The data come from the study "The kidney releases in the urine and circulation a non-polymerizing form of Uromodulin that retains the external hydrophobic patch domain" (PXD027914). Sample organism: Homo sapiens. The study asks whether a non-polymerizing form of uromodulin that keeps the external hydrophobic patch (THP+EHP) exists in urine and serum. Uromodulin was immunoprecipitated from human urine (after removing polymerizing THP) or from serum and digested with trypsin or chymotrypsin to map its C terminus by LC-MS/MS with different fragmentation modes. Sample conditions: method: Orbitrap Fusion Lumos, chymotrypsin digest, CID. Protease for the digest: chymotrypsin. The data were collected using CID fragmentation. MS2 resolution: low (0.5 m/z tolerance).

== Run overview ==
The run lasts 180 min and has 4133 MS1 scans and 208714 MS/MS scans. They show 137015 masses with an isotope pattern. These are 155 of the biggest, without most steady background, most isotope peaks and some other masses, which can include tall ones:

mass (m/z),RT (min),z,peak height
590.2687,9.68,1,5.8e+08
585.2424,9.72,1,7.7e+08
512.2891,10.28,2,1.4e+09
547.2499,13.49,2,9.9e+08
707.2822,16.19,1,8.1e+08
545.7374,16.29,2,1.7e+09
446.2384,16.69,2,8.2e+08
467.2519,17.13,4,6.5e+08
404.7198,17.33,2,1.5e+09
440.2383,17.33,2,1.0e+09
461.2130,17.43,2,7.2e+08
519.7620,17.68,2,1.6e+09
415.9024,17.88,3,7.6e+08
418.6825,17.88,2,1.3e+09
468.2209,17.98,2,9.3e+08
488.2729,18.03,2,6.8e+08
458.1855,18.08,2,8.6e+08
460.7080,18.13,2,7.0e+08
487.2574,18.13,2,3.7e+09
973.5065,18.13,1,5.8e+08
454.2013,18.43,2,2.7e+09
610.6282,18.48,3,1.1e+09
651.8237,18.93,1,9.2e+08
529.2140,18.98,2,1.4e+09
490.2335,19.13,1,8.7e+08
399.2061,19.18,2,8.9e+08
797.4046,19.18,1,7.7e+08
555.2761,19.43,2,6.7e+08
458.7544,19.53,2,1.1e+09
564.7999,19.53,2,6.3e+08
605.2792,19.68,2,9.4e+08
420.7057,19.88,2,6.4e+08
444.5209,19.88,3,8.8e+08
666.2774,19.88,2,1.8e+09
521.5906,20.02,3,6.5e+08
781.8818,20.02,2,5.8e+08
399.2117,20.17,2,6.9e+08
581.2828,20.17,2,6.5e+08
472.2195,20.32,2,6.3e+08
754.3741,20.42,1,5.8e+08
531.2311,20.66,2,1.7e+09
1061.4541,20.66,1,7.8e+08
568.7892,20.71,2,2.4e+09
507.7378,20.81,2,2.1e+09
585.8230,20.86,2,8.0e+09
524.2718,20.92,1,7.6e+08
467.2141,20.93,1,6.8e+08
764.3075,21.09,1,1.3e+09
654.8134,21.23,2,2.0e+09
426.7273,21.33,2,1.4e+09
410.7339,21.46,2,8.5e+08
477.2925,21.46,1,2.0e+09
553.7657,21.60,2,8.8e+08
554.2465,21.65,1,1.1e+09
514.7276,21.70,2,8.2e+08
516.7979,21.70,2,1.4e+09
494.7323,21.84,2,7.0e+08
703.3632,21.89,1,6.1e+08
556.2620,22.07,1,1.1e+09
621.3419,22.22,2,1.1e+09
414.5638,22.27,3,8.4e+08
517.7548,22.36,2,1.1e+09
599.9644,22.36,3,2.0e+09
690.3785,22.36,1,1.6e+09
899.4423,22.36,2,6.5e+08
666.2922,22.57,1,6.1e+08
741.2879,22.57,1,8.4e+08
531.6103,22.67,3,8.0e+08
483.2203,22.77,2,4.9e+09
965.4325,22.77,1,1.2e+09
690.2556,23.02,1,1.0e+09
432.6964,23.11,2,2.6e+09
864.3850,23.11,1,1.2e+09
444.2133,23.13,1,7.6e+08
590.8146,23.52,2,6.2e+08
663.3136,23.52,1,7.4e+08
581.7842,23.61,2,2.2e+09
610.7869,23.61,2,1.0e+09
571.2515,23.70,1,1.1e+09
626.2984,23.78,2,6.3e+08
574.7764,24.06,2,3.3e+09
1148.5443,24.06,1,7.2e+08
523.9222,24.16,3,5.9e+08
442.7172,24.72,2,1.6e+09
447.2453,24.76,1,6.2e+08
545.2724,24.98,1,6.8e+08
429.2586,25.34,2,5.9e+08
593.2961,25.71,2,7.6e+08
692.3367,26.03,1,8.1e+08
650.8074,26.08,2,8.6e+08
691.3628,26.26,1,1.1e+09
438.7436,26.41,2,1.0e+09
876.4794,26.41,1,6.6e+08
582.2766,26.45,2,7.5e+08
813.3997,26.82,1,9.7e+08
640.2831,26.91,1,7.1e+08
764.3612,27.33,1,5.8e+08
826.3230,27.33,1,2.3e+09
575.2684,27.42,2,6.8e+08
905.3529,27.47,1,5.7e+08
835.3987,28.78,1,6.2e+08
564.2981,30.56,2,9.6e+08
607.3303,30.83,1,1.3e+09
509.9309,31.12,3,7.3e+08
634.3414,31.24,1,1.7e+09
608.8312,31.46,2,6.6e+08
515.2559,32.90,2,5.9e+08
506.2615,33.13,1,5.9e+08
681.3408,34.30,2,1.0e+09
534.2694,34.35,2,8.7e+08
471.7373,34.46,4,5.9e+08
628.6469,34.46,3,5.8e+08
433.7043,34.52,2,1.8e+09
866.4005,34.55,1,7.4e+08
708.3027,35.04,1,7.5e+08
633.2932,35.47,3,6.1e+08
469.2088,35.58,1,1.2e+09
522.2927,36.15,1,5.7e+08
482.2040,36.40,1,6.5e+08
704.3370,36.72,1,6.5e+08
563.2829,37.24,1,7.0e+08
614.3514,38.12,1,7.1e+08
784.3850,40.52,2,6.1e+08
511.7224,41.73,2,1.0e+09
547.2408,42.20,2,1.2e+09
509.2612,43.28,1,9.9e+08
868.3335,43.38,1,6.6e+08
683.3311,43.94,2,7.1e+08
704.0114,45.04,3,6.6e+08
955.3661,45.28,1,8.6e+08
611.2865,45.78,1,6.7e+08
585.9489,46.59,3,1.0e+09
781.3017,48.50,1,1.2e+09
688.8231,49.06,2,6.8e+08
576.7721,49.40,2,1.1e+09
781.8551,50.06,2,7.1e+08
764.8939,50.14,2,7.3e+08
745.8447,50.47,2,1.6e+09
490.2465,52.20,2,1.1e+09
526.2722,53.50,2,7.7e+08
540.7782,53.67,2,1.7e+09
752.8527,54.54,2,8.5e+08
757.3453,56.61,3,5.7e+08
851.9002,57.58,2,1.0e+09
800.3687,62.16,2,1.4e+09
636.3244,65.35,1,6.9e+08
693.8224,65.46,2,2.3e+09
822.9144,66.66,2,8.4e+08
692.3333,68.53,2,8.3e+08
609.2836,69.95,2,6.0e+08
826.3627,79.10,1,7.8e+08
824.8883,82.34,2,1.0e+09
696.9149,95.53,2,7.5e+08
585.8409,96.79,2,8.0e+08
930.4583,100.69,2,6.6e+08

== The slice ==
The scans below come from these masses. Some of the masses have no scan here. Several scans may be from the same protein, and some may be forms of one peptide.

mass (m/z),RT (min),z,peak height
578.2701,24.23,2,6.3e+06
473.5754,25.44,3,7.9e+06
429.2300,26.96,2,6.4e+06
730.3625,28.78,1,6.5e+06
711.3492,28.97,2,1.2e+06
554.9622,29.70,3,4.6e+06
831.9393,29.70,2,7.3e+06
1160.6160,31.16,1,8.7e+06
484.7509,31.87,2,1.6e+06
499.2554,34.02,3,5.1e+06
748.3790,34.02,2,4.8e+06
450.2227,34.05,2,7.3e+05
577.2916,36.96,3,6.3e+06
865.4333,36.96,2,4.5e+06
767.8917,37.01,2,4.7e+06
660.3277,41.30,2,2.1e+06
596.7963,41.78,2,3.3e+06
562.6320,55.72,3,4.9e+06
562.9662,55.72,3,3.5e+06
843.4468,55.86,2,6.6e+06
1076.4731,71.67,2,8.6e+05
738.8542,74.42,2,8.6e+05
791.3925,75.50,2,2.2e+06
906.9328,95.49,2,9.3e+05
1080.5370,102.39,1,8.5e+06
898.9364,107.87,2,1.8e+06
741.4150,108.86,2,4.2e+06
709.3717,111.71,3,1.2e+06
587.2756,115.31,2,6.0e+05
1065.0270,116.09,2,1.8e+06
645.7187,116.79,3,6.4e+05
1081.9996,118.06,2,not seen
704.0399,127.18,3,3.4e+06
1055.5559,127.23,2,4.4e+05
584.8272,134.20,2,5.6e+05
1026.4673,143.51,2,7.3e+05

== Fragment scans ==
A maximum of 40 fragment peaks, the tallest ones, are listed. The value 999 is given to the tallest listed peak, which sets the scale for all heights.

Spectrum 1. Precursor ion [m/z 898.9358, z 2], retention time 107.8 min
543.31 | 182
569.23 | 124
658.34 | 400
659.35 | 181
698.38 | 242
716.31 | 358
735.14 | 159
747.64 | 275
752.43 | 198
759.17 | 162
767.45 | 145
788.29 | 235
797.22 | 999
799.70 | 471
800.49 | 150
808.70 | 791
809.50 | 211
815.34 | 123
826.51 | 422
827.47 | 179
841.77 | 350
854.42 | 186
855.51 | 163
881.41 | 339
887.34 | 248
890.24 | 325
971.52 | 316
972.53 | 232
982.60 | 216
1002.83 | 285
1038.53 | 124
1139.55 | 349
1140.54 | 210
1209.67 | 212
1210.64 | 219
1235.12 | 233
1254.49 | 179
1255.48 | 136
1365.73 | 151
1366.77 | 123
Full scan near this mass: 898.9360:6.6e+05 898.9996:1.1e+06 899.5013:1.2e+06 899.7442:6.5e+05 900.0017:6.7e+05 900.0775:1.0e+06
Peptide: GRVMVDPVQNLGDSFY
How sure: 90%
From: FRAS1-related extracellular matrix protein 2 (FREM2, Q5SZK8)
Fragment annotation: 815.34 is y7, 1139.55 is y10 +PVQ, 1254.49 is y11 +D, 543.31 is b5, 658.34 is b6 +D, 854.42 is b8 +PV, 982.60 is b9 +Q, 1209.67 is b11 +NL, 808.70 is b15²⁺, 890.24 is prec-H2O²⁺, 659.35 is b6 iso1, 1140.54 is y10 iso1, 1255.48 is y11 iso1

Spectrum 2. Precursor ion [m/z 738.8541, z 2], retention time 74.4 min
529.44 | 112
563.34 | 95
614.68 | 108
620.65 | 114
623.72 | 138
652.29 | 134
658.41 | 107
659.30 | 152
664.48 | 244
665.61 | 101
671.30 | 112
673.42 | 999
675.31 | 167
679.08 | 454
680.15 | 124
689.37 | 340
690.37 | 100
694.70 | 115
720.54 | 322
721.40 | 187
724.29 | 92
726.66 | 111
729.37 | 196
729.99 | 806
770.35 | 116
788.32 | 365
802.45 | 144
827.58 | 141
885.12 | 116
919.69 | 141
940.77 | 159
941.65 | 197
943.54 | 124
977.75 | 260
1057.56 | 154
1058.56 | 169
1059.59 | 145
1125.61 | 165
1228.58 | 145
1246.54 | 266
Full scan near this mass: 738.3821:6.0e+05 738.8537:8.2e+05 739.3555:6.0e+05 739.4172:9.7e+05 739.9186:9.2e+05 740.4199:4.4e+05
Peptide: LADC[+57.0215]GGTIGTDGQVL
How sure: 60%
From: FRAS1-related extracellular matrix protein 2 (FREM2, Q5SZK8), if the peptide is right
Fragment annotation: 689.37 is y7, 802.45 is y8 +I, 675.31 is b7, 788.32 is b8 +I, 1246.54 is b13, 943.54 is y10-NH3, 770.35 is b8-H2O, 1228.58 is b13-H2O, 729.99 is prec-H2O²⁺, 690.37 is y7 iso1

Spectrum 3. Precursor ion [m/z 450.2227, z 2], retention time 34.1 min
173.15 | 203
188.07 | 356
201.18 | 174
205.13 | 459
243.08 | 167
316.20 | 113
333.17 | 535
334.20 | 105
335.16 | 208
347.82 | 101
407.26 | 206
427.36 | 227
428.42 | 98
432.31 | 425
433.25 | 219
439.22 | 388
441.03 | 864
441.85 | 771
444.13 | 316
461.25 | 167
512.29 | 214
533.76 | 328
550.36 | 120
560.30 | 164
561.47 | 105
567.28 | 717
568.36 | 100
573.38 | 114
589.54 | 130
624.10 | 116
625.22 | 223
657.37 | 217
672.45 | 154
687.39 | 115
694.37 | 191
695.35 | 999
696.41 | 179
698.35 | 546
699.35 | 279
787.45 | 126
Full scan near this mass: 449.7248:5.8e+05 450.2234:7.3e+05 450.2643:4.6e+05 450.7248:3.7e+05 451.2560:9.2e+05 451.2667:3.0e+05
Peptide: NQPVQQW
How sure: 99%
From: FRAS1-related extracellular matrix protein 2 (FREM2, Q5SZK8)
Fragment annotation: 205.13 is y1 +W, 333.17 is y2 +Q, 461.25 is y3 +Q, 560.30 is y4 +V, 657.37 is y5 +P, 243.08 is b2 +NQ, 439.22 is b4 +PV, 567.28 is b5 +Q, 695.35 is b6 +Q, 550.36 is b5-NH3, 441.03 is prec-H2O²⁺, 568.36 is b5 iso1, 696.41 is b6 iso1

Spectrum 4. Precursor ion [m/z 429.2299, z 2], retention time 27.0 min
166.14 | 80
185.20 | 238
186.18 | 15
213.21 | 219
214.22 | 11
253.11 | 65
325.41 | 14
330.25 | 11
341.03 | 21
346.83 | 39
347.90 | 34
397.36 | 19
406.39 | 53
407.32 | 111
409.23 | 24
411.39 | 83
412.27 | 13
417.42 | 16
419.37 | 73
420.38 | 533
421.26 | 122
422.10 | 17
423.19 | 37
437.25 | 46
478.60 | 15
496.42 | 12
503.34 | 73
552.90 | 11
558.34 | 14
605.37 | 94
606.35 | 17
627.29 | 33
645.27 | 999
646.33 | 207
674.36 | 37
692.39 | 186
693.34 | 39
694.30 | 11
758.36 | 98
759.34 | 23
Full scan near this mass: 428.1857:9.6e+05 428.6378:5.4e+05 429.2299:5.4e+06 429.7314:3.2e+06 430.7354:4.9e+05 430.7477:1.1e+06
Peptide: VLSHPASF
How sure: 99%
From: FRAS1-related extracellular matrix protein 2 (FREM2, Q5SZK8)
Fragment annotation: 166.14 is y1 +F, 253.11 is y2 +S, 421.26 is y4 +PA, 645.27 is y6 +SH, 758.36 is y7 +L, 213.21 is b2 +VL, 437.25 is b4 +SH, 605.37 is b6 +PA, 692.39 is b7 +S, 346.83 is b7²⁺, 627.29 is y6-H2O, 419.37 is b4-H2O, 674.36 is b7-H2O, 185.20 is a2, 409.23 is a4, 420.38 is prec-H2O²⁺, 422.10 is y4 iso1, 606.35 is b6 iso1, 646.33 is y6 iso1, 693.34 is b7 iso1, 759.34 is y7 iso1

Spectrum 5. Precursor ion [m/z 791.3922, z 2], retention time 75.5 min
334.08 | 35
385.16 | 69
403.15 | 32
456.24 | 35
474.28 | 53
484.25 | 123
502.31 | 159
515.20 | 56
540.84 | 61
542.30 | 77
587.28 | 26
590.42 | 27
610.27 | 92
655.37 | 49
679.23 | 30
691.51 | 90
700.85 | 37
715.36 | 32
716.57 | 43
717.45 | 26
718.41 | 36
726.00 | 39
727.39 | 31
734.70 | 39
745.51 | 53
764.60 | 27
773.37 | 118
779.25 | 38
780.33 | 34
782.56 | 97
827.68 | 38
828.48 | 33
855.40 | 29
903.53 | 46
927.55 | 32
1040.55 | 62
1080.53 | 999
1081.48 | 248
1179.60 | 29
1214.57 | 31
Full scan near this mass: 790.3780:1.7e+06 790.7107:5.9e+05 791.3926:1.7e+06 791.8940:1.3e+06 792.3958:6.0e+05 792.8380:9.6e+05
Peptide: SLSDVPQAEISGEHL
How sure: 99%
From: Glypican-1 (GPC1, P35052)
Fragment annotation: 542.30 is y5, 655.37 is y6 +I, 855.40 is y8 +AE, 1080.53 is y10 +PQ, 540.84 is y10²⁺, 1179.60 is y11 +V, 590.42 is y11²⁺, 691.51 is y13²⁺ +SD, 403.15 is b4, 502.31 is b5 +V, 727.39 is b7 +PQ, 927.55 is b9 +AE, 1040.55 is b10 +I, 385.16 is b4-H2O, 484.25 is b5-H2O, 474.28 is a5, 782.56 is prec-H2O²⁺, 1081.48 is y10 iso1

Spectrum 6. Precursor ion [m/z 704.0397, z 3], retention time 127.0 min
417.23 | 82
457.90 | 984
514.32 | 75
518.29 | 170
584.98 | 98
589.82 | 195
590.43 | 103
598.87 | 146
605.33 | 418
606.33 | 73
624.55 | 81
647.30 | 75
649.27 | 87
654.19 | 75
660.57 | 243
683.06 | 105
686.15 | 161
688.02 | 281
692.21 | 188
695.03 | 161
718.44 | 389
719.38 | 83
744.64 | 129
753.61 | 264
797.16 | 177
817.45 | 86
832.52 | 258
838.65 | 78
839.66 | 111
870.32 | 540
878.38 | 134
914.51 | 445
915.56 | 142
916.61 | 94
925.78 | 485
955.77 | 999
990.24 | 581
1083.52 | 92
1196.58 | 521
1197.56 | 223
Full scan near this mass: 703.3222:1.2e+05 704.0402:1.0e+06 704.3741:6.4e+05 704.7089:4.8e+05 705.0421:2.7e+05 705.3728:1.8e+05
Peptide: TVTMPHIDGMLPVISTREL
How sure: 99%
From: FRAS1-related extracellular matrix protein 2 (FREM2, Q5SZK8)
Fragment annotation: 417.23 is y3 +REL, 518.29 is y4 +T, 605.33 is y5 +S, 718.44 is y6 +I, 817.45 is y7 +V, 914.51 is y8 +P, 457.90 is y8²⁺, 514.32 is y9²⁺ +L, 839.66 is y15²⁺, 955.77 is y17²⁺ +TM, 1083.52 is b10, 1196.58 is b11 +L, 598.87 is b11²⁺, 647.30 is b12²⁺ +P, 753.61 is b14²⁺ +VI, 797.16 is b15²⁺ +S, 925.78 is b17²⁺ +TR, 990.24 is b18²⁺ +E, 660.57 is b18³⁺, 649.27 is b6-H2O, 589.82 is b11-H2O²⁺, 688.02 is b13-H2O²⁺, 744.64 is b14-H2O²⁺, 838.65 is b16-H2O²⁺, 606.33 is y5 iso1, 719.38 is y6 iso1, 915.56 is y8 iso1, 1197.56 is b11 iso1

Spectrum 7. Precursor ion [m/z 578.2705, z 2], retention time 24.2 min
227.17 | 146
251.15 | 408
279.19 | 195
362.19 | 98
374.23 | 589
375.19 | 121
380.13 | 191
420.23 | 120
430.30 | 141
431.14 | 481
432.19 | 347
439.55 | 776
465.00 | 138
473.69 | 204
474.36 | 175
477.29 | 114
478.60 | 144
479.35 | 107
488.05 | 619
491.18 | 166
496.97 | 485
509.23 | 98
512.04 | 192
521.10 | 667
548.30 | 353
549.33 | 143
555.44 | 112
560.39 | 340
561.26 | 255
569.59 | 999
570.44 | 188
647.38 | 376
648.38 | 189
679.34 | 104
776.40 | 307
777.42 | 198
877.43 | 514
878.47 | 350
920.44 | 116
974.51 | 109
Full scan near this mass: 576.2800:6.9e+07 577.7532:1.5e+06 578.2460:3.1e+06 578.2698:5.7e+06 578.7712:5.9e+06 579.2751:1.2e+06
Peptide: DYTEVKTHY
How sure: 99%
From: FRAS1-related extracellular matrix protein 2 (FREM2, Q5SZK8)
Fragment annotation: 420.23 is y3 +THY, 548.30 is y4 +K, 647.38 is y5 +V, 776.40 is y6 +E, 877.43 is y7 +T, 439.55 is y7²⁺, 521.10 is y8²⁺ +Y, 279.19 is b2 +DY, 380.13 is b3 +T, 509.23 is b4 +E, 974.51 is b8, 362.19 is b3-H2O, 491.18 is b4-H2O, 251.15 is a2, 569.59 is prec-H2O²⁺, 549.33 is y4 iso1, 648.38 is y5 iso1, 777.42 is y6 iso1, 878.47 is y7 iso1

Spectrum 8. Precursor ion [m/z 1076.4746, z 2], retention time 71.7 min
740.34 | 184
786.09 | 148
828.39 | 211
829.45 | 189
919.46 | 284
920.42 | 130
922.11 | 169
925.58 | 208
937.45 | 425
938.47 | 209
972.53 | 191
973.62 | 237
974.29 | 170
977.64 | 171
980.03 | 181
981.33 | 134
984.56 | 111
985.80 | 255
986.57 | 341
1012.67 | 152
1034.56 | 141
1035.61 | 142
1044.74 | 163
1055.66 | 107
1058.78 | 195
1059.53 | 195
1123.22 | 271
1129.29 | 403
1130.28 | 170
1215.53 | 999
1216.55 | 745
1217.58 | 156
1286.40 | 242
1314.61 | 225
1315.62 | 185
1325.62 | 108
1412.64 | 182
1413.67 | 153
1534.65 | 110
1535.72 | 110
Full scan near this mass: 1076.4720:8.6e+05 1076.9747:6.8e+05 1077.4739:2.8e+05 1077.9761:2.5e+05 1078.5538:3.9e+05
Peptide: LC[+57.0215]TGADGYVPKYSPM[+15.9949]NAEY
How sure: 90%
From: FRAS1-related extracellular matrix protein 2 (FREM2, Q5SZK8)
Fragment annotation: 740.34 is y6, 1215.53 is y10, 1314.61 is y11 +V, 1534.65 is y13 +GY, 937.45 is b9, 1034.56 is b10 +P, 1325.62 is b12 +KY, 1412.64 is b13 +S, 919.46 is b9-H2O, 920.42 is b9-H2O iso1, 938.47 is b9 iso1, 1216.55 is y10 iso1, 1315.62 is y11 iso1, 1413.67 is b13 iso1, 1535.72 is y13 iso1

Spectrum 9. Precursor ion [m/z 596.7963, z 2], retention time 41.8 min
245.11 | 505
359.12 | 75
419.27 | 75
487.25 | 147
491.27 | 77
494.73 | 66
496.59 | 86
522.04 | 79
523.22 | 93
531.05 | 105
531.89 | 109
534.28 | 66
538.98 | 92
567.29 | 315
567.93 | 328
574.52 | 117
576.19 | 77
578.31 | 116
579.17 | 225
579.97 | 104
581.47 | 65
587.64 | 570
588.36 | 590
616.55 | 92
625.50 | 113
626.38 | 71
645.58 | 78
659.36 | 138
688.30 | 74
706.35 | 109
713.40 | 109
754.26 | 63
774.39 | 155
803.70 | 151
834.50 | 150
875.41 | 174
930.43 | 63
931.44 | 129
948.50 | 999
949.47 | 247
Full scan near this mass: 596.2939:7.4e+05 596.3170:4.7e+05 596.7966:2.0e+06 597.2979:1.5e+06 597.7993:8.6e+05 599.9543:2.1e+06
Peptide: GFLTDATKNPE
How sure: 99%
From: FRAS1-related extracellular matrix protein 2 (FREM2, Q5SZK8)
Fragment annotation: 245.11 is y2 +PE, 359.12 is y3 +N, 487.25 is y4 +K, 588.36 is y5 +T, 659.36 is y6 +A, 774.39 is y7 +D, 875.41 is y8 +T, 494.73 is y9²⁺ +L, 419.27 is b4, 534.28 is b5 +D, 706.35 is b7 +AT, 834.50 is b8 +K, 948.50 is b9 +N, 688.30 is b7-H2O, 930.43 is b9-H2O, 931.44 is b9-NH3, 587.64 is prec-H2O²⁺, 949.47 is b9 iso1

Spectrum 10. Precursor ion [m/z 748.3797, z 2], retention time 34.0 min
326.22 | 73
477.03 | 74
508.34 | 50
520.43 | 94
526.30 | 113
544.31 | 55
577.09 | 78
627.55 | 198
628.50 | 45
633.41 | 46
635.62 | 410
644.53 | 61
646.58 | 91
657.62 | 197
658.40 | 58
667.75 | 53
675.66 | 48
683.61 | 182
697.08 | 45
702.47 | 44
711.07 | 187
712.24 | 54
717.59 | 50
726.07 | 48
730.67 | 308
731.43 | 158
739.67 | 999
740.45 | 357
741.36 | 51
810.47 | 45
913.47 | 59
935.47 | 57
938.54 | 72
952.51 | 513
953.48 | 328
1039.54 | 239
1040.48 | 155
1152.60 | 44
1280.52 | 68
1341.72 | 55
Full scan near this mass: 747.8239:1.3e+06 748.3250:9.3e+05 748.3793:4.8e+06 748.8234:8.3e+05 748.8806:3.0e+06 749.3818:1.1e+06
Peptide: ELTLSPDGTRVGNH
How sure: 90%
From: FRAS1-related extracellular matrix protein 2 (FREM2, Q5SZK8)
Fragment annotation: 683.61 is y6, 740.45 is y7 +G, 952.51 is y9 +PD, 477.03 is y9²⁺, 1039.54 is y10 +S, 520.43 is y10²⁺, 627.55 is y12²⁺ +TL, 544.31 is b5, 935.47 is y9-NH3, 326.22 is b3-H2O, 526.30 is b5-H2O, 739.67 is prec-H2O²⁺, 741.36 is y7 iso1, 953.48 is y9 iso1, 1040.48 is y10 iso1

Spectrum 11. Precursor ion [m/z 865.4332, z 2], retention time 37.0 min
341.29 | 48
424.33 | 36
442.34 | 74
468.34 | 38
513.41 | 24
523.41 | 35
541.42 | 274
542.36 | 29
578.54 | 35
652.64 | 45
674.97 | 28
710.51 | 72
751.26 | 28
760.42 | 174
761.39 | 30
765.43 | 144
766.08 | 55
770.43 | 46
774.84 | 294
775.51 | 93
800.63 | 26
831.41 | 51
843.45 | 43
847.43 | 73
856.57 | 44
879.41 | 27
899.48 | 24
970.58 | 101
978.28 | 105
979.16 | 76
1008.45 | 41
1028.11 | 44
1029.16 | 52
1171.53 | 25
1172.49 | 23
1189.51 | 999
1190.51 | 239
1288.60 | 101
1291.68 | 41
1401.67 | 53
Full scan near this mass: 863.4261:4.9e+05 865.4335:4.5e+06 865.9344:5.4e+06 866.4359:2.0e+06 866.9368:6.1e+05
Peptide: TVKLVPC[+57.0215]TAPSHQEY
How sure: 99%
From: FRAS1-related extracellular matrix protein 2 (FREM2, Q5SZK8)
Fragment annotation: 760.42 is y6, 831.41 is y7 +A, 1189.51 is y10 +PC[+57.0215]T, 1288.60 is y11 +V, 765.43 is y13²⁺ +KL, 442.34 is b4, 541.42 is b5 +V, 899.48 is b8 +PC[+57.0215]T, 970.58 is b9 +A, 1291.68 is b12 +PSH, 774.84 is b14²⁺ +QE, 1171.53 is y10-H2O, 424.33 is b4-H2O, 523.41 is b5-H2O, 513.41 is a5, 770.43 is a7, 856.57 is prec-H2O²⁺, 542.36 is b5 iso1, 761.39 is y6 iso1, 1190.51 is y10 iso1

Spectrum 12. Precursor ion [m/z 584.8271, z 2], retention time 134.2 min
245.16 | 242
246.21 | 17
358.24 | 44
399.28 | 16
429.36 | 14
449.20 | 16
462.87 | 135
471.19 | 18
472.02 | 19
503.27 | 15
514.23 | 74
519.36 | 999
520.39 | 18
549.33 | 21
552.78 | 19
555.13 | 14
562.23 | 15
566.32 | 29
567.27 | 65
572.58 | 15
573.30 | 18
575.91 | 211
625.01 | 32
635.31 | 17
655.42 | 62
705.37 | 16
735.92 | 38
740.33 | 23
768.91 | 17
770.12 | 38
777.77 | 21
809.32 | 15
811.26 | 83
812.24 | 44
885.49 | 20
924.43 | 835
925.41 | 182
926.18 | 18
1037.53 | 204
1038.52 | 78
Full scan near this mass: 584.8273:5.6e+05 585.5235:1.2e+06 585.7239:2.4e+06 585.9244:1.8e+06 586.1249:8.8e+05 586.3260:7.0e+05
Peptide: LAVDDPEAILL
How sure: 99%
From: FRAS1-related extracellular matrix protein 2 (FREM2, Q5SZK8)
Fragment annotation: 245.16 is y2 +LL, 358.24 is y3 +I, 655.42 is y6 +PEA, 885.49 is y8 +DD, 514.23 is b5, 740.33 is b7 +PE, 811.26 is b8 +A, 924.43 is b9 +I, 1037.53 is b10 +L, 575.91 is prec-H2O²⁺, 812.24 is b8 iso1, 925.41 is b9 iso1, 1038.52 is b10 iso1

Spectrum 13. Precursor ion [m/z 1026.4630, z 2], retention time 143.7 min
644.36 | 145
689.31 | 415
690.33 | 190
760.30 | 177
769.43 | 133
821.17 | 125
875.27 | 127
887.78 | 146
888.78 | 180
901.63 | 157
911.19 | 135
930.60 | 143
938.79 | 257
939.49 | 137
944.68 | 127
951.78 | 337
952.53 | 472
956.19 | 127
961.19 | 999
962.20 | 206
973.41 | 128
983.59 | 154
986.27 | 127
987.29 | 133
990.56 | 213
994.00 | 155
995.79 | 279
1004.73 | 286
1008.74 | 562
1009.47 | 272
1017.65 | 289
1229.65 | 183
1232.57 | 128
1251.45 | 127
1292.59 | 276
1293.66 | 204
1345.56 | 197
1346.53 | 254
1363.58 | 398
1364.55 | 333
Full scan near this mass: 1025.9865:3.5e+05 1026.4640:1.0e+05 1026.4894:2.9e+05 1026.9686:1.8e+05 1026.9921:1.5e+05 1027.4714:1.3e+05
Peptide: DMSELLADC[+57.0215]GGTIGTDGQVL
How sure: 90%
From: FRAS1-related extracellular matrix protein 2 (FREM2, Q5SZK8)
Fragment annotation: 1292.59 is y13, 1363.58 is y14 +A, 760.30 is b7, 875.27 is b8 +D, 1232.57 is b12-H2O, 689.31 is y7 or b6, 1345.56 is b13-H2O or y14-H2O, 1293.66 is y13 iso1, 1364.55 is y14 iso1

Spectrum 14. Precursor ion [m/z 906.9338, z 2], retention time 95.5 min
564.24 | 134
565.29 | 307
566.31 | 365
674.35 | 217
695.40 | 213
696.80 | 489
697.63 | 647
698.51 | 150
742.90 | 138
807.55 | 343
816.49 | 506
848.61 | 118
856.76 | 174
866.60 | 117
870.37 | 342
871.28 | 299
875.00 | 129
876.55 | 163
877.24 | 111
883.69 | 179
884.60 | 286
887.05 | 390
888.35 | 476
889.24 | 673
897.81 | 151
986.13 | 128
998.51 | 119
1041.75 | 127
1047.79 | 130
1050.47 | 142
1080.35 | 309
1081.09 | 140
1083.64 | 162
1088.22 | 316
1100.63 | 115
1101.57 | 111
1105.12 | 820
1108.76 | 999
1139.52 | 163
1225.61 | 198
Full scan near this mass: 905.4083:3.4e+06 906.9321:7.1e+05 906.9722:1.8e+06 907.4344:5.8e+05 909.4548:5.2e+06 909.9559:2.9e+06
Compared with scan 1, the neutral mass is about 16.00 Da heavier. The peaks in common include that scan's y10. Moved by the same mass, divided by the ion's charge: scan 1's b6 to 674.35, b8 to 870.37, b9 to 998.51, b11 to 1225.61, b15²⁺ to 816.49.
Peptide: GRVM[+15.9949]VDPVQNLGDSFY
How sure: 90%
From: FRAS1-related extracellular matrix protein 2 (FREM2, Q5SZK8)
Fragment annotation: 1139.52 is y10, 674.35 is b6, 870.37 is b8 +PV, 998.51 is b9 +Q, 1225.61 is b11 +NL, 816.49 is b15²⁺, 897.81 is prec-H2O²⁺

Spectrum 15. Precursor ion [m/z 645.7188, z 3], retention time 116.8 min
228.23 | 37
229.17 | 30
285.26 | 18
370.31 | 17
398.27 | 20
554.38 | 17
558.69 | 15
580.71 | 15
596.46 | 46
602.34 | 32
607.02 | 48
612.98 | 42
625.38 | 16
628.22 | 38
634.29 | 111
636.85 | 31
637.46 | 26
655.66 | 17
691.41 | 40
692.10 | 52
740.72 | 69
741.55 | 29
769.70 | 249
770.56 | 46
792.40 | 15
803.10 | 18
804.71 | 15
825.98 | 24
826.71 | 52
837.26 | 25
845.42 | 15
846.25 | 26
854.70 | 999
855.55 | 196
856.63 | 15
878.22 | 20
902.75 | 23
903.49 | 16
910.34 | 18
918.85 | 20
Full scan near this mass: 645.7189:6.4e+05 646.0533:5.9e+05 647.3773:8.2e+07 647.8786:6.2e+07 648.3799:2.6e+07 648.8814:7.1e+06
Peptide: VQGLGVASDVVRKVAQVPL
How sure: 99%
From: Glypican-1 (GPC1, P35052)
Fragment annotation: 691.41 is y13²⁺, 769.70 is y15²⁺ +GV, 825.98 is y16²⁺ +L, 854.70 is y17²⁺ +G, 228.23 is b2 +VQ, 398.27 is b4 +GL, 902.75 is b18²⁺

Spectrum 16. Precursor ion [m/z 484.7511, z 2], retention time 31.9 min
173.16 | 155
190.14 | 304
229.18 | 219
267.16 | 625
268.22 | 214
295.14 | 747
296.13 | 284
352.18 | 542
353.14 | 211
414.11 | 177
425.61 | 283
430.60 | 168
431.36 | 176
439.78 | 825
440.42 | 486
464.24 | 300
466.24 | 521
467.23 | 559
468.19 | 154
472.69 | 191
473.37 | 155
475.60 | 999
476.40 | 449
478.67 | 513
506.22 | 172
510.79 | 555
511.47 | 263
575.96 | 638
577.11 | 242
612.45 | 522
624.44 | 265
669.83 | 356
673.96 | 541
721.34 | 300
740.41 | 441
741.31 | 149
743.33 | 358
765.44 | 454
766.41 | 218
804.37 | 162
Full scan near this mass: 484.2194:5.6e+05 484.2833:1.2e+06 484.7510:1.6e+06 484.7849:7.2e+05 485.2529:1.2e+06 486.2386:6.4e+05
Peptide: LDYTEVKT
How sure: 90%
From: FRAS1-related extracellular matrix protein 2 (FREM2, Q5SZK8)
Fragment annotation: 740.41 is y6, 229.18 is b2 +LD, 721.34 is b6, 475.60 is prec-H2O²⁺, 741.31 is y6 iso1

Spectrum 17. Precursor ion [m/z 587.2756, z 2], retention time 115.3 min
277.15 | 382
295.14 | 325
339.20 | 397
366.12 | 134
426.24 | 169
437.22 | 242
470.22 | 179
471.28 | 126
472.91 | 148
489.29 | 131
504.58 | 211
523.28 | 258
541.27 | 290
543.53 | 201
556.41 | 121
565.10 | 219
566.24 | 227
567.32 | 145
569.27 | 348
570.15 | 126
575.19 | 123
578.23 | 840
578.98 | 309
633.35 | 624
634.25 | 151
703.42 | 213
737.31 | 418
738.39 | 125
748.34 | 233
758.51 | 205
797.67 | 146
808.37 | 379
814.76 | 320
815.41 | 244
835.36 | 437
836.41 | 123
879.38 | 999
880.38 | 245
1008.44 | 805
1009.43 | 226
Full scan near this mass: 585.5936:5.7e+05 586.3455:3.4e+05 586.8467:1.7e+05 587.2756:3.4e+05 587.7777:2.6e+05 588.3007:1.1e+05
Peptide: [-17.0265]-QQVSDPVAAEF
How sure: 99%
From: FRAS1-related extracellular matrix protein 2 (FREM2, Q5SZK8)
Fragment annotation: 295.14 is y2 +EF, 366.12 is y3 +A, 437.22 is y4 +A, 633.35 is y6 +PV, 748.34 is y7 +D, 835.36 is y8 +S, 339.20 is b3 +[-17.0265]-QQV, 426.24 is b4 +S, 541.27 is b5 +D, 737.31 is b7 +PV, 808.37 is b8 +A, 879.38 is b9 +A, 1008.44 is b10 +E, 277.15 is y2-H2O, 523.28 is b5-H2O, 578.23 is prec-H2O²⁺, 634.25 is y6 iso1, 738.39 is b7 iso1, 836.41 is y8 iso1, 880.38 is b9 iso1, 1009.43 is b10 iso1

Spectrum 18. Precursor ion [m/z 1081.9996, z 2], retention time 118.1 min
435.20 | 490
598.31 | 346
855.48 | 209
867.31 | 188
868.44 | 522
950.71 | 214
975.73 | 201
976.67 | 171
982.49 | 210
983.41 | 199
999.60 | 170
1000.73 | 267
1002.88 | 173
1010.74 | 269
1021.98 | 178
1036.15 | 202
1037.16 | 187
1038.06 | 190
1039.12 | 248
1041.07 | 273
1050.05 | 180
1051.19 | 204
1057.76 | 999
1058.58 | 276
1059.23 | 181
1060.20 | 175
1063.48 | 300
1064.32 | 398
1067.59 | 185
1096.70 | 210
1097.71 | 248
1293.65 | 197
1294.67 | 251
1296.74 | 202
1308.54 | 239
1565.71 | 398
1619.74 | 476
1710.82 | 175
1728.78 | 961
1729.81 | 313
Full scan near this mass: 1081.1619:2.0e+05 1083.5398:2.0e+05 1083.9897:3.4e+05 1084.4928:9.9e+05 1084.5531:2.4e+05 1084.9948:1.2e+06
Peptide: NDGIGSPPEAELQGSLYPTSM
How sure: 90%
From: FRAS1-related extracellular matrix protein 2 (FREM2, Q5SZK8)
Fragment annotation: 435.20 is y4, 598.31 is y5 +Y, 855.48 is y8 +GSL, 983.41 is y9 +Q, 1096.70 is y10 +L, 1296.74 is y12 +AE, 1619.74 is y15 +PPE, 867.31 is b9, 1067.59 is b11 +AE, 1308.54 is b13 +LQ, 1565.71 is b16 +GSL, 1728.78 is b17 +Y, 1710.82 is b17-H2O, 1729.81 is b17 iso1

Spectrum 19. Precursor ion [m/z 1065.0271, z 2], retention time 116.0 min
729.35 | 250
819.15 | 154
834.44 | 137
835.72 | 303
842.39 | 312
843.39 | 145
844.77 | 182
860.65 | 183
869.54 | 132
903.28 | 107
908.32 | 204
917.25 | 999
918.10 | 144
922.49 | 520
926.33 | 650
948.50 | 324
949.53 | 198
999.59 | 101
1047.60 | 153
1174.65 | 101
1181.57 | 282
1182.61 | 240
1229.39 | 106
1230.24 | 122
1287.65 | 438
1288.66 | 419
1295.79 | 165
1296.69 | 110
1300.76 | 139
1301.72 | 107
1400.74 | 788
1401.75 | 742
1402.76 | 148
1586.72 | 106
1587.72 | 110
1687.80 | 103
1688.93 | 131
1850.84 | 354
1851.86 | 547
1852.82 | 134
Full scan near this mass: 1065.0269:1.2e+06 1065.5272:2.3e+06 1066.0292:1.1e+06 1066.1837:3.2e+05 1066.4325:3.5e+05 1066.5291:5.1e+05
Compared with scan 9, this peptide measures about 936.46 Da heavier. The peaks in common include that scan's b8 and b9. Moved by the same mass: that scan's y2 to 1181.57 (y10 here), y3 to 1295.79 (y11 here).
Peptide: GFLTDATKNPEIIGETYPY
How sure: 90%
From: FRAS1-related extracellular matrix protein 2 (FREM2, Q5SZK8)
Fragment annotation: 729.35 is y6, 842.39 is y7 +I, 1181.57 is y10 +PEI, 1295.79 is y11 +N, 834.44 is b8, 948.50 is b9 +N, 1174.65 is b11 +PE, 1287.65 is b12 +I, 1400.74 is b13 +I, 1586.72 is b15 +GE, 1687.80 is b16 +T, 1850.84 is b17 +Y, 843.39 is y7 iso1, 949.53 is b9 iso1, 1182.61 is y10 iso1, 1288.66 is b12 iso1, 1296.69 is y11 iso1, 1401.75 is b13 iso1, 1587.72 is b15 iso1, 1688.93 is b16 iso1

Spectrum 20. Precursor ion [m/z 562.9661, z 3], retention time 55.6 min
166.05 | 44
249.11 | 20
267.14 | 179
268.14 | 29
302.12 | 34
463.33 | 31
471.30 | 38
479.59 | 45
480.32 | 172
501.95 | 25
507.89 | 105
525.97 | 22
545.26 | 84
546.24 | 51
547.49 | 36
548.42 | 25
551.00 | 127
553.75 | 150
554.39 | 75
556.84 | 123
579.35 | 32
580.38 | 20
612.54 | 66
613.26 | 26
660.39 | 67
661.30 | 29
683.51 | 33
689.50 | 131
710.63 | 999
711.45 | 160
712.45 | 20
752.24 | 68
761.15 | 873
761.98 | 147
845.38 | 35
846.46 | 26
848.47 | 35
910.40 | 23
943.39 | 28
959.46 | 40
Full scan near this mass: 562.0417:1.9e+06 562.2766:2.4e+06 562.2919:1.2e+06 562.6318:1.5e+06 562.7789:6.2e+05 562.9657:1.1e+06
Peptide: RLPVTC[+57.0215]NPREPVTF at M+1
How sure: 99%
From: FRAS1-related extracellular matrix protein 2 (FREM2, Q5SZK8)
Fragment annotation: 166.05 is y1 +F, 267.14 is y2 +T, 463.33 is y4 +PV, 845.38 is y7 +PRE, 959.46 is y8 +N, 480.32 is y8²⁺, 660.39 is y11²⁺ +VTC[+57.0215], 612.54 is b10²⁺, 710.63 is b12²⁺ +PV, 761.15 is b13²⁺ +T, 507.89 is b13³⁺, 249.11 is y2-H2O, 556.84 is prec-H2O³⁺

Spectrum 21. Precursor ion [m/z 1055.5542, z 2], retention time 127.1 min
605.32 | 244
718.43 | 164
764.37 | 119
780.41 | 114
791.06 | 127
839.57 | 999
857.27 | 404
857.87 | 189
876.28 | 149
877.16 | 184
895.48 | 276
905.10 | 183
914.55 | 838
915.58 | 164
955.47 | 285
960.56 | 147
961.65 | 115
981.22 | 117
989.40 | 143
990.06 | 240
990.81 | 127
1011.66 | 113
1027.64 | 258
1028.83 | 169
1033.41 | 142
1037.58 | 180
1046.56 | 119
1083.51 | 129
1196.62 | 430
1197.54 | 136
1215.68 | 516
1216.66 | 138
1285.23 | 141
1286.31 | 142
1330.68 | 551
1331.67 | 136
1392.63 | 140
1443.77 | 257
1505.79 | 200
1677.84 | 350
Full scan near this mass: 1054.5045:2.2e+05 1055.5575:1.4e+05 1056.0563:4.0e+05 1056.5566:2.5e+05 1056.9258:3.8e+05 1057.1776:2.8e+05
The same neutral mass as scan 6, in a different charge state and at about the same time. Recurring here: scan 6's b10, b11, b18²⁺, y5, y6, y8, y15²⁺ and y17²⁺.
Peptide: TVTMPHIDGMLPVISTREL
How sure: 99%
From: FRAS1-related extracellular matrix protein 2 (FREM2, Q5SZK8)
Fragment annotation: 605.32 is y5, 718.43 is y6 +I, 914.55 is y8 +PV, 1027.64 is y9 +L, 1215.68 is y11 +GM, 1330.68 is y12 +D, 1443.77 is y13 +I, 791.06 is y14²⁺ +H, 1677.84 is y15 +P, 839.57 is y15²⁺, 905.10 is y16²⁺ +M, 955.47 is y17²⁺ +T, 780.41 is b7, 895.48 is b8 +D, 1083.51 is b10 +GM, 1196.62 is b11 +L, 1392.63 is b13 +PV, 1505.79 is b14 +I, 990.06 is b18²⁺, 1046.56 is prec-H2O²⁺, 915.58 is y8 iso1, 1028.83 is y9 iso1, 1197.54 is b11 iso1, 1216.66 is y11 iso1, 1331.67 is y12 iso1

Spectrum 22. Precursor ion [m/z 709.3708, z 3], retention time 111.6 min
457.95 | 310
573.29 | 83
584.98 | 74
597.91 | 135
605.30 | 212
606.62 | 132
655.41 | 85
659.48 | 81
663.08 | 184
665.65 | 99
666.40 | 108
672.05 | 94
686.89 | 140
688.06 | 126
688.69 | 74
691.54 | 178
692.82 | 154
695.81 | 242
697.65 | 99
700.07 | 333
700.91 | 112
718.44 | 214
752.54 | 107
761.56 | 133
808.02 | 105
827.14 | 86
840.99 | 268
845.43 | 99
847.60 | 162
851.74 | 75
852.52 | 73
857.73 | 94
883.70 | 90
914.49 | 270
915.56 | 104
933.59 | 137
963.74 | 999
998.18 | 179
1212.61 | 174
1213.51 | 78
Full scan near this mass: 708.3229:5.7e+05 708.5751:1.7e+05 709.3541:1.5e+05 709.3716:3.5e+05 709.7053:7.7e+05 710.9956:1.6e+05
Compared with scan 6, the neutral mass is about 15.99 Da heavier. Shared peaks include that scan's y5, y6, y8 and y8²⁺. Moved by the same mass, divided by the ion's charge: scan 6's b11 to 1212.61, b12²⁺ to 655.41, b14²⁺ to 761.56, b17²⁺ to 933.59, b18²⁺ to 998.18.
Peptide: TVTMPHIDGM[+15.9949]LPVISTREL
How sure: 70%
Next best: TVTM[+15.9949]PHIDGMLPVISTREL [15%]
Too few site-determining ions to place the modification firmly.
From: FRAS1-related extracellular matrix protein 2 (FREM2, Q5SZK8)
Fragment annotation, assuming the first: 605.30 is y5, 718.44 is y6 +I, 914.49 is y8 +PV, 457.95 is y8²⁺, 847.60 is y15²⁺, 963.74 is y17²⁺ +TM, 1212.61 is b11, 655.41 is b12²⁺ +P, 761.56 is b14²⁺ +VI, 933.59 is b17²⁺ +STR, 998.18 is b18²⁺ +E, 597.91 is b11-H2O²⁺, 695.81 is b13-H2O²⁺, 752.54 is b14-H2O²⁺ or a7, 915.56 is y8 iso1, 1213.51 is b11 iso1

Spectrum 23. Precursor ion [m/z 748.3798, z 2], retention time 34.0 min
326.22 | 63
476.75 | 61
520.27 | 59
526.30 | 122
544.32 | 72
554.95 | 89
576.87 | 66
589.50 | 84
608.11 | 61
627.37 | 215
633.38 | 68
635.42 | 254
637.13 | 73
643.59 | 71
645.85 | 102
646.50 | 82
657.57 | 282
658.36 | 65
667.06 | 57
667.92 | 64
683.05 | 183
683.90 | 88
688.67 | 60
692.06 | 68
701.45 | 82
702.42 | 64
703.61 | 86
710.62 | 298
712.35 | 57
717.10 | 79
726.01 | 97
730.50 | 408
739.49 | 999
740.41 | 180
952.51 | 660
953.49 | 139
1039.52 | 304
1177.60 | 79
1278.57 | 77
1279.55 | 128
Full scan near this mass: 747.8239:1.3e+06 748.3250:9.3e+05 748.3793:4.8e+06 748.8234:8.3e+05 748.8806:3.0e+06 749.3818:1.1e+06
Same precursor as scan 10 and at about the same time. Shared peaks include scan 10's b5, y9, y9²⁺, y10, y10²⁺ and y12²⁺.
Peptide: ELTLSPDGTRVGNH
How sure: 99%
From: FRAS1-related extracellular matrix protein 2 (FREM2, Q5SZK8)
Fragment annotation: 952.51 is y9, 476.75 is y9²⁺, 1039.52 is y10 +S, 520.27 is y10²⁺, 627.37 is y12²⁺ +TL, 544.32 is b5, 326.22 is b3-H2O, 526.30 is b5-H2O, 739.49 is prec-H2O²⁺, 953.49 is y9 iso1

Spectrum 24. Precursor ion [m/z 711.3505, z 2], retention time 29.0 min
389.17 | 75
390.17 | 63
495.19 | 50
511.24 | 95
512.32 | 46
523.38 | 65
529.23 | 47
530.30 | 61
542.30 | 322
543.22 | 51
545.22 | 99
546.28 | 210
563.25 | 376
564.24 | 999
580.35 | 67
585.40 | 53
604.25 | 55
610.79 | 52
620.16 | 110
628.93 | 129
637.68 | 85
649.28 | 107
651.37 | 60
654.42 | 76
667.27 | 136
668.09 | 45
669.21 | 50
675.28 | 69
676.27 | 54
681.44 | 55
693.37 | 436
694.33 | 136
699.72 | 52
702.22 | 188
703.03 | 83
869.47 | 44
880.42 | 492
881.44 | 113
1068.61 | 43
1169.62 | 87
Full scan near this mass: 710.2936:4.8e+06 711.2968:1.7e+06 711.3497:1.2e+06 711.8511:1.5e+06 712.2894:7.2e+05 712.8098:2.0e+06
Peptide: VDKAQPETQATSF
How sure: 99%
From: FRAS1-related extracellular matrix protein 2 (FREM2, Q5SZK8)
Fragment annotation: 654.42 is y6, 880.42 is y8 +PE, 604.25 is y11²⁺ +KAQ, 542.30 is b5, 869.47 is b8 +PET, 1068.61 is b10 +QA, 1169.62 is b11 +T, 628.93 is b12²⁺ +S, 702.22 is prec-H2O²⁺, 543.22 is b5 iso1, 881.44 is y8 iso1

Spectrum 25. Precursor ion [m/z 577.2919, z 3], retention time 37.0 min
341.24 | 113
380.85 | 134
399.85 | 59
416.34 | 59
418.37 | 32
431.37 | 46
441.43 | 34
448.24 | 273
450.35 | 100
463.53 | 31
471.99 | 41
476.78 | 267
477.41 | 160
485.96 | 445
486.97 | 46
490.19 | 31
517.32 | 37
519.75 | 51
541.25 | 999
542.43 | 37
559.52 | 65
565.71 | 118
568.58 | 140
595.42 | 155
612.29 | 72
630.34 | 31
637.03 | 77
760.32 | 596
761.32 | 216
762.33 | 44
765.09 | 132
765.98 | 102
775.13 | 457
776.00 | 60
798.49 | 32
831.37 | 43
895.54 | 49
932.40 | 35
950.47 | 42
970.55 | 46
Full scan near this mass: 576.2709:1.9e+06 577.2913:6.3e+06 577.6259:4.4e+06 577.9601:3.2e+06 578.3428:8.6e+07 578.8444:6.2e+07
The same neutral mass as scan 11, at another charge and at about the same time. Shared peaks include scan 11's b5, b9, b14²⁺, y6 and y7.
Peptide: TVKLVPC[+57.0215]TAPSHQEY
How sure: 90%
From: FRAS1-related extracellular matrix protein 2 (FREM2, Q5SZK8)
Fragment annotation: 760.32 is y6, 380.85 is y6²⁺, 831.37 is y7 +A, 416.34 is y7²⁺, 932.40 is y8 +T, 595.42 is y10²⁺ +PC[+57.0215], 541.25 is b5, 798.49 is b7 +PC[+57.0215], 399.85 is b7²⁺, 450.35 is b8²⁺ +T, 970.55 is b9 +A, 485.96 is b9²⁺, 775.13 is b14²⁺, 476.78 is b9-H2O²⁺, 542.43 is b5 iso1, 761.32 is y6 iso1

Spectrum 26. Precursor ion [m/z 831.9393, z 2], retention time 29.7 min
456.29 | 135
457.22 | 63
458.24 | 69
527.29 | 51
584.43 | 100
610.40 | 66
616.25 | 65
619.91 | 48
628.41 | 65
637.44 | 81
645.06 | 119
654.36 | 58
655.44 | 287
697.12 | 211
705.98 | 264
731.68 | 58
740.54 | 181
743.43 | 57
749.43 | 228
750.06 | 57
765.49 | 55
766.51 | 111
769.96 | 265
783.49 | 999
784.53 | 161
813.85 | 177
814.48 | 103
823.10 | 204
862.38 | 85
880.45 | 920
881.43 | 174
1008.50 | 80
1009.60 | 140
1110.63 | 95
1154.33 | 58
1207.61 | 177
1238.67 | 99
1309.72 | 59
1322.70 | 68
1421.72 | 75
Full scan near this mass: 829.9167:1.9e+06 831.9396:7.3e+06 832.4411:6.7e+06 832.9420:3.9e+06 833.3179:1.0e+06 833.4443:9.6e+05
Relative to scan 24, the neutral mass is about 241.18 Da heavier. Recurring here: scan 24's y6 and y8. Moved by the same mass, divided by the ion's charge: that scan's b8 to 1110.63 (b10 here), b10 to 1309.72 (b12 here), b12²⁺ to 749.43 (b14²⁺ here).
Peptide: KIVDKAQPETQATSF
How sure: 99%
From: FRAS1-related extracellular matrix protein 2 (FREM2, Q5SZK8)
Fragment annotation: 654.36 is y6, 880.45 is y8 +PE, 1008.50 is y9 +Q, 1207.61 is y11 +KA, 1322.70 is y12 +D, 1421.72 is y13 +V, 456.29 is b4, 584.43 is b5 +K, 655.44 is b6 +A, 1009.60 is b9 +QPE, 1110.63 is b10 +T, 1238.67 is b11 +Q, 619.91 is b11²⁺, 1309.72 is b12 +A, 705.98 is b13²⁺ +T, 749.43 is b14²⁺ +S, 862.38 is y8-H2O, 637.44 is b6-H2O, 765.49 is b7-H2O, 766.51 is b7-NH3, 783.49 is b7 or y7, 823.10 is prec-H2O²⁺, 881.43 is y8 iso1

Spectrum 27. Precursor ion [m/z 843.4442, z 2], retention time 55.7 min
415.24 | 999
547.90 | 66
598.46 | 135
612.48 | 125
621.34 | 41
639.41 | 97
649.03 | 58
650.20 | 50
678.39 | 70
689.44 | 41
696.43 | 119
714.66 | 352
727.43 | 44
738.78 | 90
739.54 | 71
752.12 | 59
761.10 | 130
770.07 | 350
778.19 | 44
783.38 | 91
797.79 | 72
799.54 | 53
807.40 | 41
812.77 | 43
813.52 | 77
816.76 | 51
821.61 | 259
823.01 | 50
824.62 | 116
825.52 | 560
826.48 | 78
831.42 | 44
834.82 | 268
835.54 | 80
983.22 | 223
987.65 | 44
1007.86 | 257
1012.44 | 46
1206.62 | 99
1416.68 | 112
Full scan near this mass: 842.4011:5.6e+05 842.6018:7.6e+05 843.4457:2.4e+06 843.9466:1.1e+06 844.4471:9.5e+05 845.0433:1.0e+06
Peptide: RLPVTC[+57.0215]NPREPVTF
How sure: 90%
From: FRAS1-related extracellular matrix protein 2 (FREM2, Q5SZK8)
Fragment annotation: 1416.68 is y12, 727.43 is b6, 547.90 is b9²⁺ +NPR, 612.48 is b10²⁺ +E, 761.10 is b13²⁺ +PVT, 1206.62 is b10-NH3, 813.52 is a7

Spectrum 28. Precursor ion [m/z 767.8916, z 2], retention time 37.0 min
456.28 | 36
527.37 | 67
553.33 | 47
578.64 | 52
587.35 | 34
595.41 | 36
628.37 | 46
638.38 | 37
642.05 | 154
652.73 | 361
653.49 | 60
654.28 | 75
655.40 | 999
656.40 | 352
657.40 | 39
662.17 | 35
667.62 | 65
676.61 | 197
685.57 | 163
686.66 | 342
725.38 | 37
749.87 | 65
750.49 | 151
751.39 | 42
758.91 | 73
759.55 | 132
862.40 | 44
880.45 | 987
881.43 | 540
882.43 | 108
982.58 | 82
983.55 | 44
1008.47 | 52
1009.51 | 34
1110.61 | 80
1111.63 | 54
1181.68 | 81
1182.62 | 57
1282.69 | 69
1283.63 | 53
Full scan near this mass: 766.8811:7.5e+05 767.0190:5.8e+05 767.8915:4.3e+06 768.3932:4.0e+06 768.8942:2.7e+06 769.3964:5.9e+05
Relative to scan 24, the neutral mass is about 113.08 Da heavier. The peaks in common include that scan's y6 and y8. Shifted by that mass, divided by the ion's charge: that scan's b5 to 655.40 (b6 here), b8 to 982.58 (b9 here), b10 to 1181.68 (b11 here), b11 to 1282.69 (b12 here), b12²⁺ to 685.57 (b13²⁺ here).
Peptide: IVDKAQPETQATSF
How sure: 99%
From: FRAS1-related extracellular matrix protein 2 (FREM2, Q5SZK8)
Fragment annotation: 553.33 is y5, 654.28 is y6 +T, 880.45 is y8 +PE, 1008.47 is y9 +Q, 456.28 is b4, 527.37 is b5 +A, 655.40 is b6 +Q, 982.58 is b9 +PET, 1110.61 is b10 +Q, 1181.68 is b11 +A, 1282.69 is b12 +T, 642.05 is b12²⁺, 685.57 is b13²⁺ +S, 862.40 is y8-H2O, 638.38 is b6-NH3, 676.61 is b13-H2O²⁺, 758.91 is prec-H2O²⁺, 656.40 is b6 iso1, 983.55 is b9 iso1, 1009.51 is y9 iso1, 1111.63 is b10 iso1, 1182.62 is b11 iso1, 1283.63 is b12 iso1

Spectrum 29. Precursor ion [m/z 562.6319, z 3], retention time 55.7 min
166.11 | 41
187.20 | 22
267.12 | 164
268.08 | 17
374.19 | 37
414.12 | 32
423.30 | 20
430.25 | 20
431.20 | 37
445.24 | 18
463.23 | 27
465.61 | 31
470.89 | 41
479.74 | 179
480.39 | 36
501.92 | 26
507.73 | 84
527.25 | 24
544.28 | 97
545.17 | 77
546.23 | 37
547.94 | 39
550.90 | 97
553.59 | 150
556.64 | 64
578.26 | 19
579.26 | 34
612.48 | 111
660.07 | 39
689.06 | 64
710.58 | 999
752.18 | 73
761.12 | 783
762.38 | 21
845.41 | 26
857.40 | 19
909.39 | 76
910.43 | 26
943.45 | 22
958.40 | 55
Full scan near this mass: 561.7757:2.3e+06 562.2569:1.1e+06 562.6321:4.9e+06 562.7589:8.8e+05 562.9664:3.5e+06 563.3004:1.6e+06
The same neutral mass as scan 27, in a different charge state and at about the same time. The peaks in common include scan 27's b9²⁺, b10²⁺ and b13²⁺.
Peptide: RLPVTC[+57.0215]NPREPVTF
How sure: 99%
From: FRAS1-related extracellular matrix protein 2 (FREM2, Q5SZK8)
Fragment annotation: 166.11 is y1 +F, 267.12 is y2 +T, 463.23 is y4 +PV, 845.41 is y7 +PRE, 480.39 is y8²⁺ +N, 547.94 is b9²⁺, 612.48 is b10²⁺ +E, 710.58 is b12²⁺ +PV, 761.12 is b13²⁺ +T, 507.73 is b13³⁺

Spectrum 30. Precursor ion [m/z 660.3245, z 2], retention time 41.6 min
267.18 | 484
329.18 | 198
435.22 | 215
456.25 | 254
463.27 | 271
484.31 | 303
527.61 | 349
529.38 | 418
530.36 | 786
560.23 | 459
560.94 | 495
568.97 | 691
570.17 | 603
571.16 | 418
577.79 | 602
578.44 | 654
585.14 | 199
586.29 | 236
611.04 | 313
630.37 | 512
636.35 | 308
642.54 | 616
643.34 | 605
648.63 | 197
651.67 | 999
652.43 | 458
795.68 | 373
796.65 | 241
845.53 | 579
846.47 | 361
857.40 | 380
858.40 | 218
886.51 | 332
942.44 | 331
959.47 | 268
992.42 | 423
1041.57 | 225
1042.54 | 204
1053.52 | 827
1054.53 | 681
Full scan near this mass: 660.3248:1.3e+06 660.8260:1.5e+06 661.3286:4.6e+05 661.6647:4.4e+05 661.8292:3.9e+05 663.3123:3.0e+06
Against scan 29, this peptide measures about 366.24 Da lighter. The peaks in common include scan 29's y2, y4 and y7.
Peptide: VTC[+57.0215]NPREPVTF
How sure: 99%
From: FRAS1-related extracellular matrix protein 2 (FREM2, Q5SZK8)
Fragment annotation: 267.18 is y2 +TF, 463.27 is y4 +PV, 845.53 is y7 +PRE, 959.47 is y8 +N, 560.23 is y9²⁺ +C[+57.0215], 611.04 is y10²⁺ +T, 857.40 is b7, 1053.52 is b9 +PV, 651.67 is prec-H2O²⁺, 846.47 is y7 iso1, 858.40 is b7 iso1, 1054.53 is b9 iso1

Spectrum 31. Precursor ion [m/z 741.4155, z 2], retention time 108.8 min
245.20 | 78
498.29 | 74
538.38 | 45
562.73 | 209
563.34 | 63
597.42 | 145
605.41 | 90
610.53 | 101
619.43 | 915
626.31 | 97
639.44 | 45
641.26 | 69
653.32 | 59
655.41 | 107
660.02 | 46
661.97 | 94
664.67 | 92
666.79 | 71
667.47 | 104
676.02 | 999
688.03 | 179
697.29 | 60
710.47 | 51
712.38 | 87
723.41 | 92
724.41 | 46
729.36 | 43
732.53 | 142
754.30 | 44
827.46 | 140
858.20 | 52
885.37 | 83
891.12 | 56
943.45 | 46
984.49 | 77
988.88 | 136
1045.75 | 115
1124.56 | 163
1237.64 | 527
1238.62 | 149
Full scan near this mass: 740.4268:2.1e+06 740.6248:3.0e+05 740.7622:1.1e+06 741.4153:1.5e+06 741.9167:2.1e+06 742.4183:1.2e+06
Relative to scan 12, the neutral mass is about 313.18 Da heavier. Shared peaks include that scan's y2, y6 and y8. Moved by the same mass: scan 12's b5 to 827.46 (b8 here), b8 to 1124.56 (b11 here), b9 to 1237.64 (b12 here).
Peptide: NAKLAVDDPEAILL
How sure: 99%
From: FRAS1-related extracellular matrix protein 2 (FREM2, Q5SZK8)
Fragment annotation: 245.20 is y2 +LL, 655.41 is y6, 885.37 is y8 +DD, 984.49 is y9 +V, 498.29 is b5, 597.42 is b6 +V, 712.38 is b7 +D, 827.46 is b8 +D, 1124.56 is b11 +PEA, 562.73 is b11²⁺, 1237.64 is b12 +I, 619.43 is b12²⁺, 676.02 is b13²⁺ +L, 732.53 is prec-H2O²⁺, 1238.62 is b12 iso1

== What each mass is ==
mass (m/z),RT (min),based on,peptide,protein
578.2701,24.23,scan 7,DYTEVKTHY,FREM2
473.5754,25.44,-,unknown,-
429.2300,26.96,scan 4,VLSHPASF,FREM2
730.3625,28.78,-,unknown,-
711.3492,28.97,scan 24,VDKAQPETQATSF,FREM2
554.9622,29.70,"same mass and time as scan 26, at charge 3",KIVDKAQPETQATSF,FREM2
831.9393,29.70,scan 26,KIVDKAQPETQATSF,FREM2
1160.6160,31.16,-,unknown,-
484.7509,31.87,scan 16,LDYTEVKT,FREM2
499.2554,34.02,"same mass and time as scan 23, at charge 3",ELTLSPDGTRVGNH,FREM2
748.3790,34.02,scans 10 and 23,ELTLSPDGTRVGNH,FREM2
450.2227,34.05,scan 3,NQPVQQW,FREM2
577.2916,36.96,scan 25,TVKLVPC[+57.0215]TAPSHQEY,FREM2
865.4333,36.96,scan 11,TVKLVPC[+57.0215]TAPSHQEY,FREM2
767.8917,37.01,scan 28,IVDKAQPETQATSF,FREM2
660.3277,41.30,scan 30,VTC[+57.0215]NPREPVTF,FREM2
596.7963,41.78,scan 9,GFLTDATKNPE,FREM2
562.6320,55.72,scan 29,RLPVTC[+57.0215]NPREPVTF,FREM2
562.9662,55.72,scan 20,RLPVTC[+57.0215]NPREPVTF at M+1,FREM2
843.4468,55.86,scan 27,RLPVTC[+57.0215]NPREPVTF,FREM2
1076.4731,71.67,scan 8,LC[+57.0215]TGADGYVPKYSPM[+15.9949]NAEY,FREM2
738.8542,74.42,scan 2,LADC[+57.0215]GGTIGTDGQVL (uncertain),"FREM2, if the peptide is right"
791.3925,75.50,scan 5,SLSDVPQAEISGEHL,GPC1
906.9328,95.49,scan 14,GRVM[+15.9949]VDPVQNLGDSFY,FREM2
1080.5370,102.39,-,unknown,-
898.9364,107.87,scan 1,GRVMVDPVQNLGDSFY,FREM2
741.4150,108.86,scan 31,NAKLAVDDPEAILL,FREM2
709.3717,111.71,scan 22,TVTMPHIDGM[+15.9949]LPVISTREL (site uncertain),FREM2
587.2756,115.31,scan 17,[-17.0265]-QQVSDPVAAEF,FREM2
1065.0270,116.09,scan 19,GFLTDATKNPEIIGETYPY,FREM2
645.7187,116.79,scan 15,VQGLGVASDVVRKVAQVPL,GPC1
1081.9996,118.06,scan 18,NDGIGSPPEAELQGSLYPTSM,FREM2
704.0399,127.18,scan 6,TVTMPHIDGMLPVISTREL,FREM2
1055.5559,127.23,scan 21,TVTMPHIDGMLPVISTREL,FREM2
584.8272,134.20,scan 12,LAVDDPEAILL,FREM2
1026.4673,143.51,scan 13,DMSELLADC[+57.0215]GGTIGTDGQVL,FREM2

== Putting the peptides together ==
- Scans 1, 3, 4, 6, 7, 8, 9, 10, 11, 12, 13, 14, 16, 17, 18, 19, 20, 21, 22, 23, 24, 25, 26, 27, 28, 29, 30 and 31: 21 peptides of FRAS1-related extracellular matrix protein 2 (FREM2, Q5SZK8). These scans cover residues 2543-2561, 2565-2578, 2584-2612, 2644-2663, 2713-2733, 2756-2763, 2790-2796, 2812-2840, 2847-2857, 2896-2911, 2919-2937, 2951-2965 and 2971-2984 of its 3169 residues. Scan 2 may belong here too.
- Scans 5 and 15: 2 peptides of Glypican-1 (GPC1, P35052). These scans cover residues 45-59 and 224-242 of its 558 residues.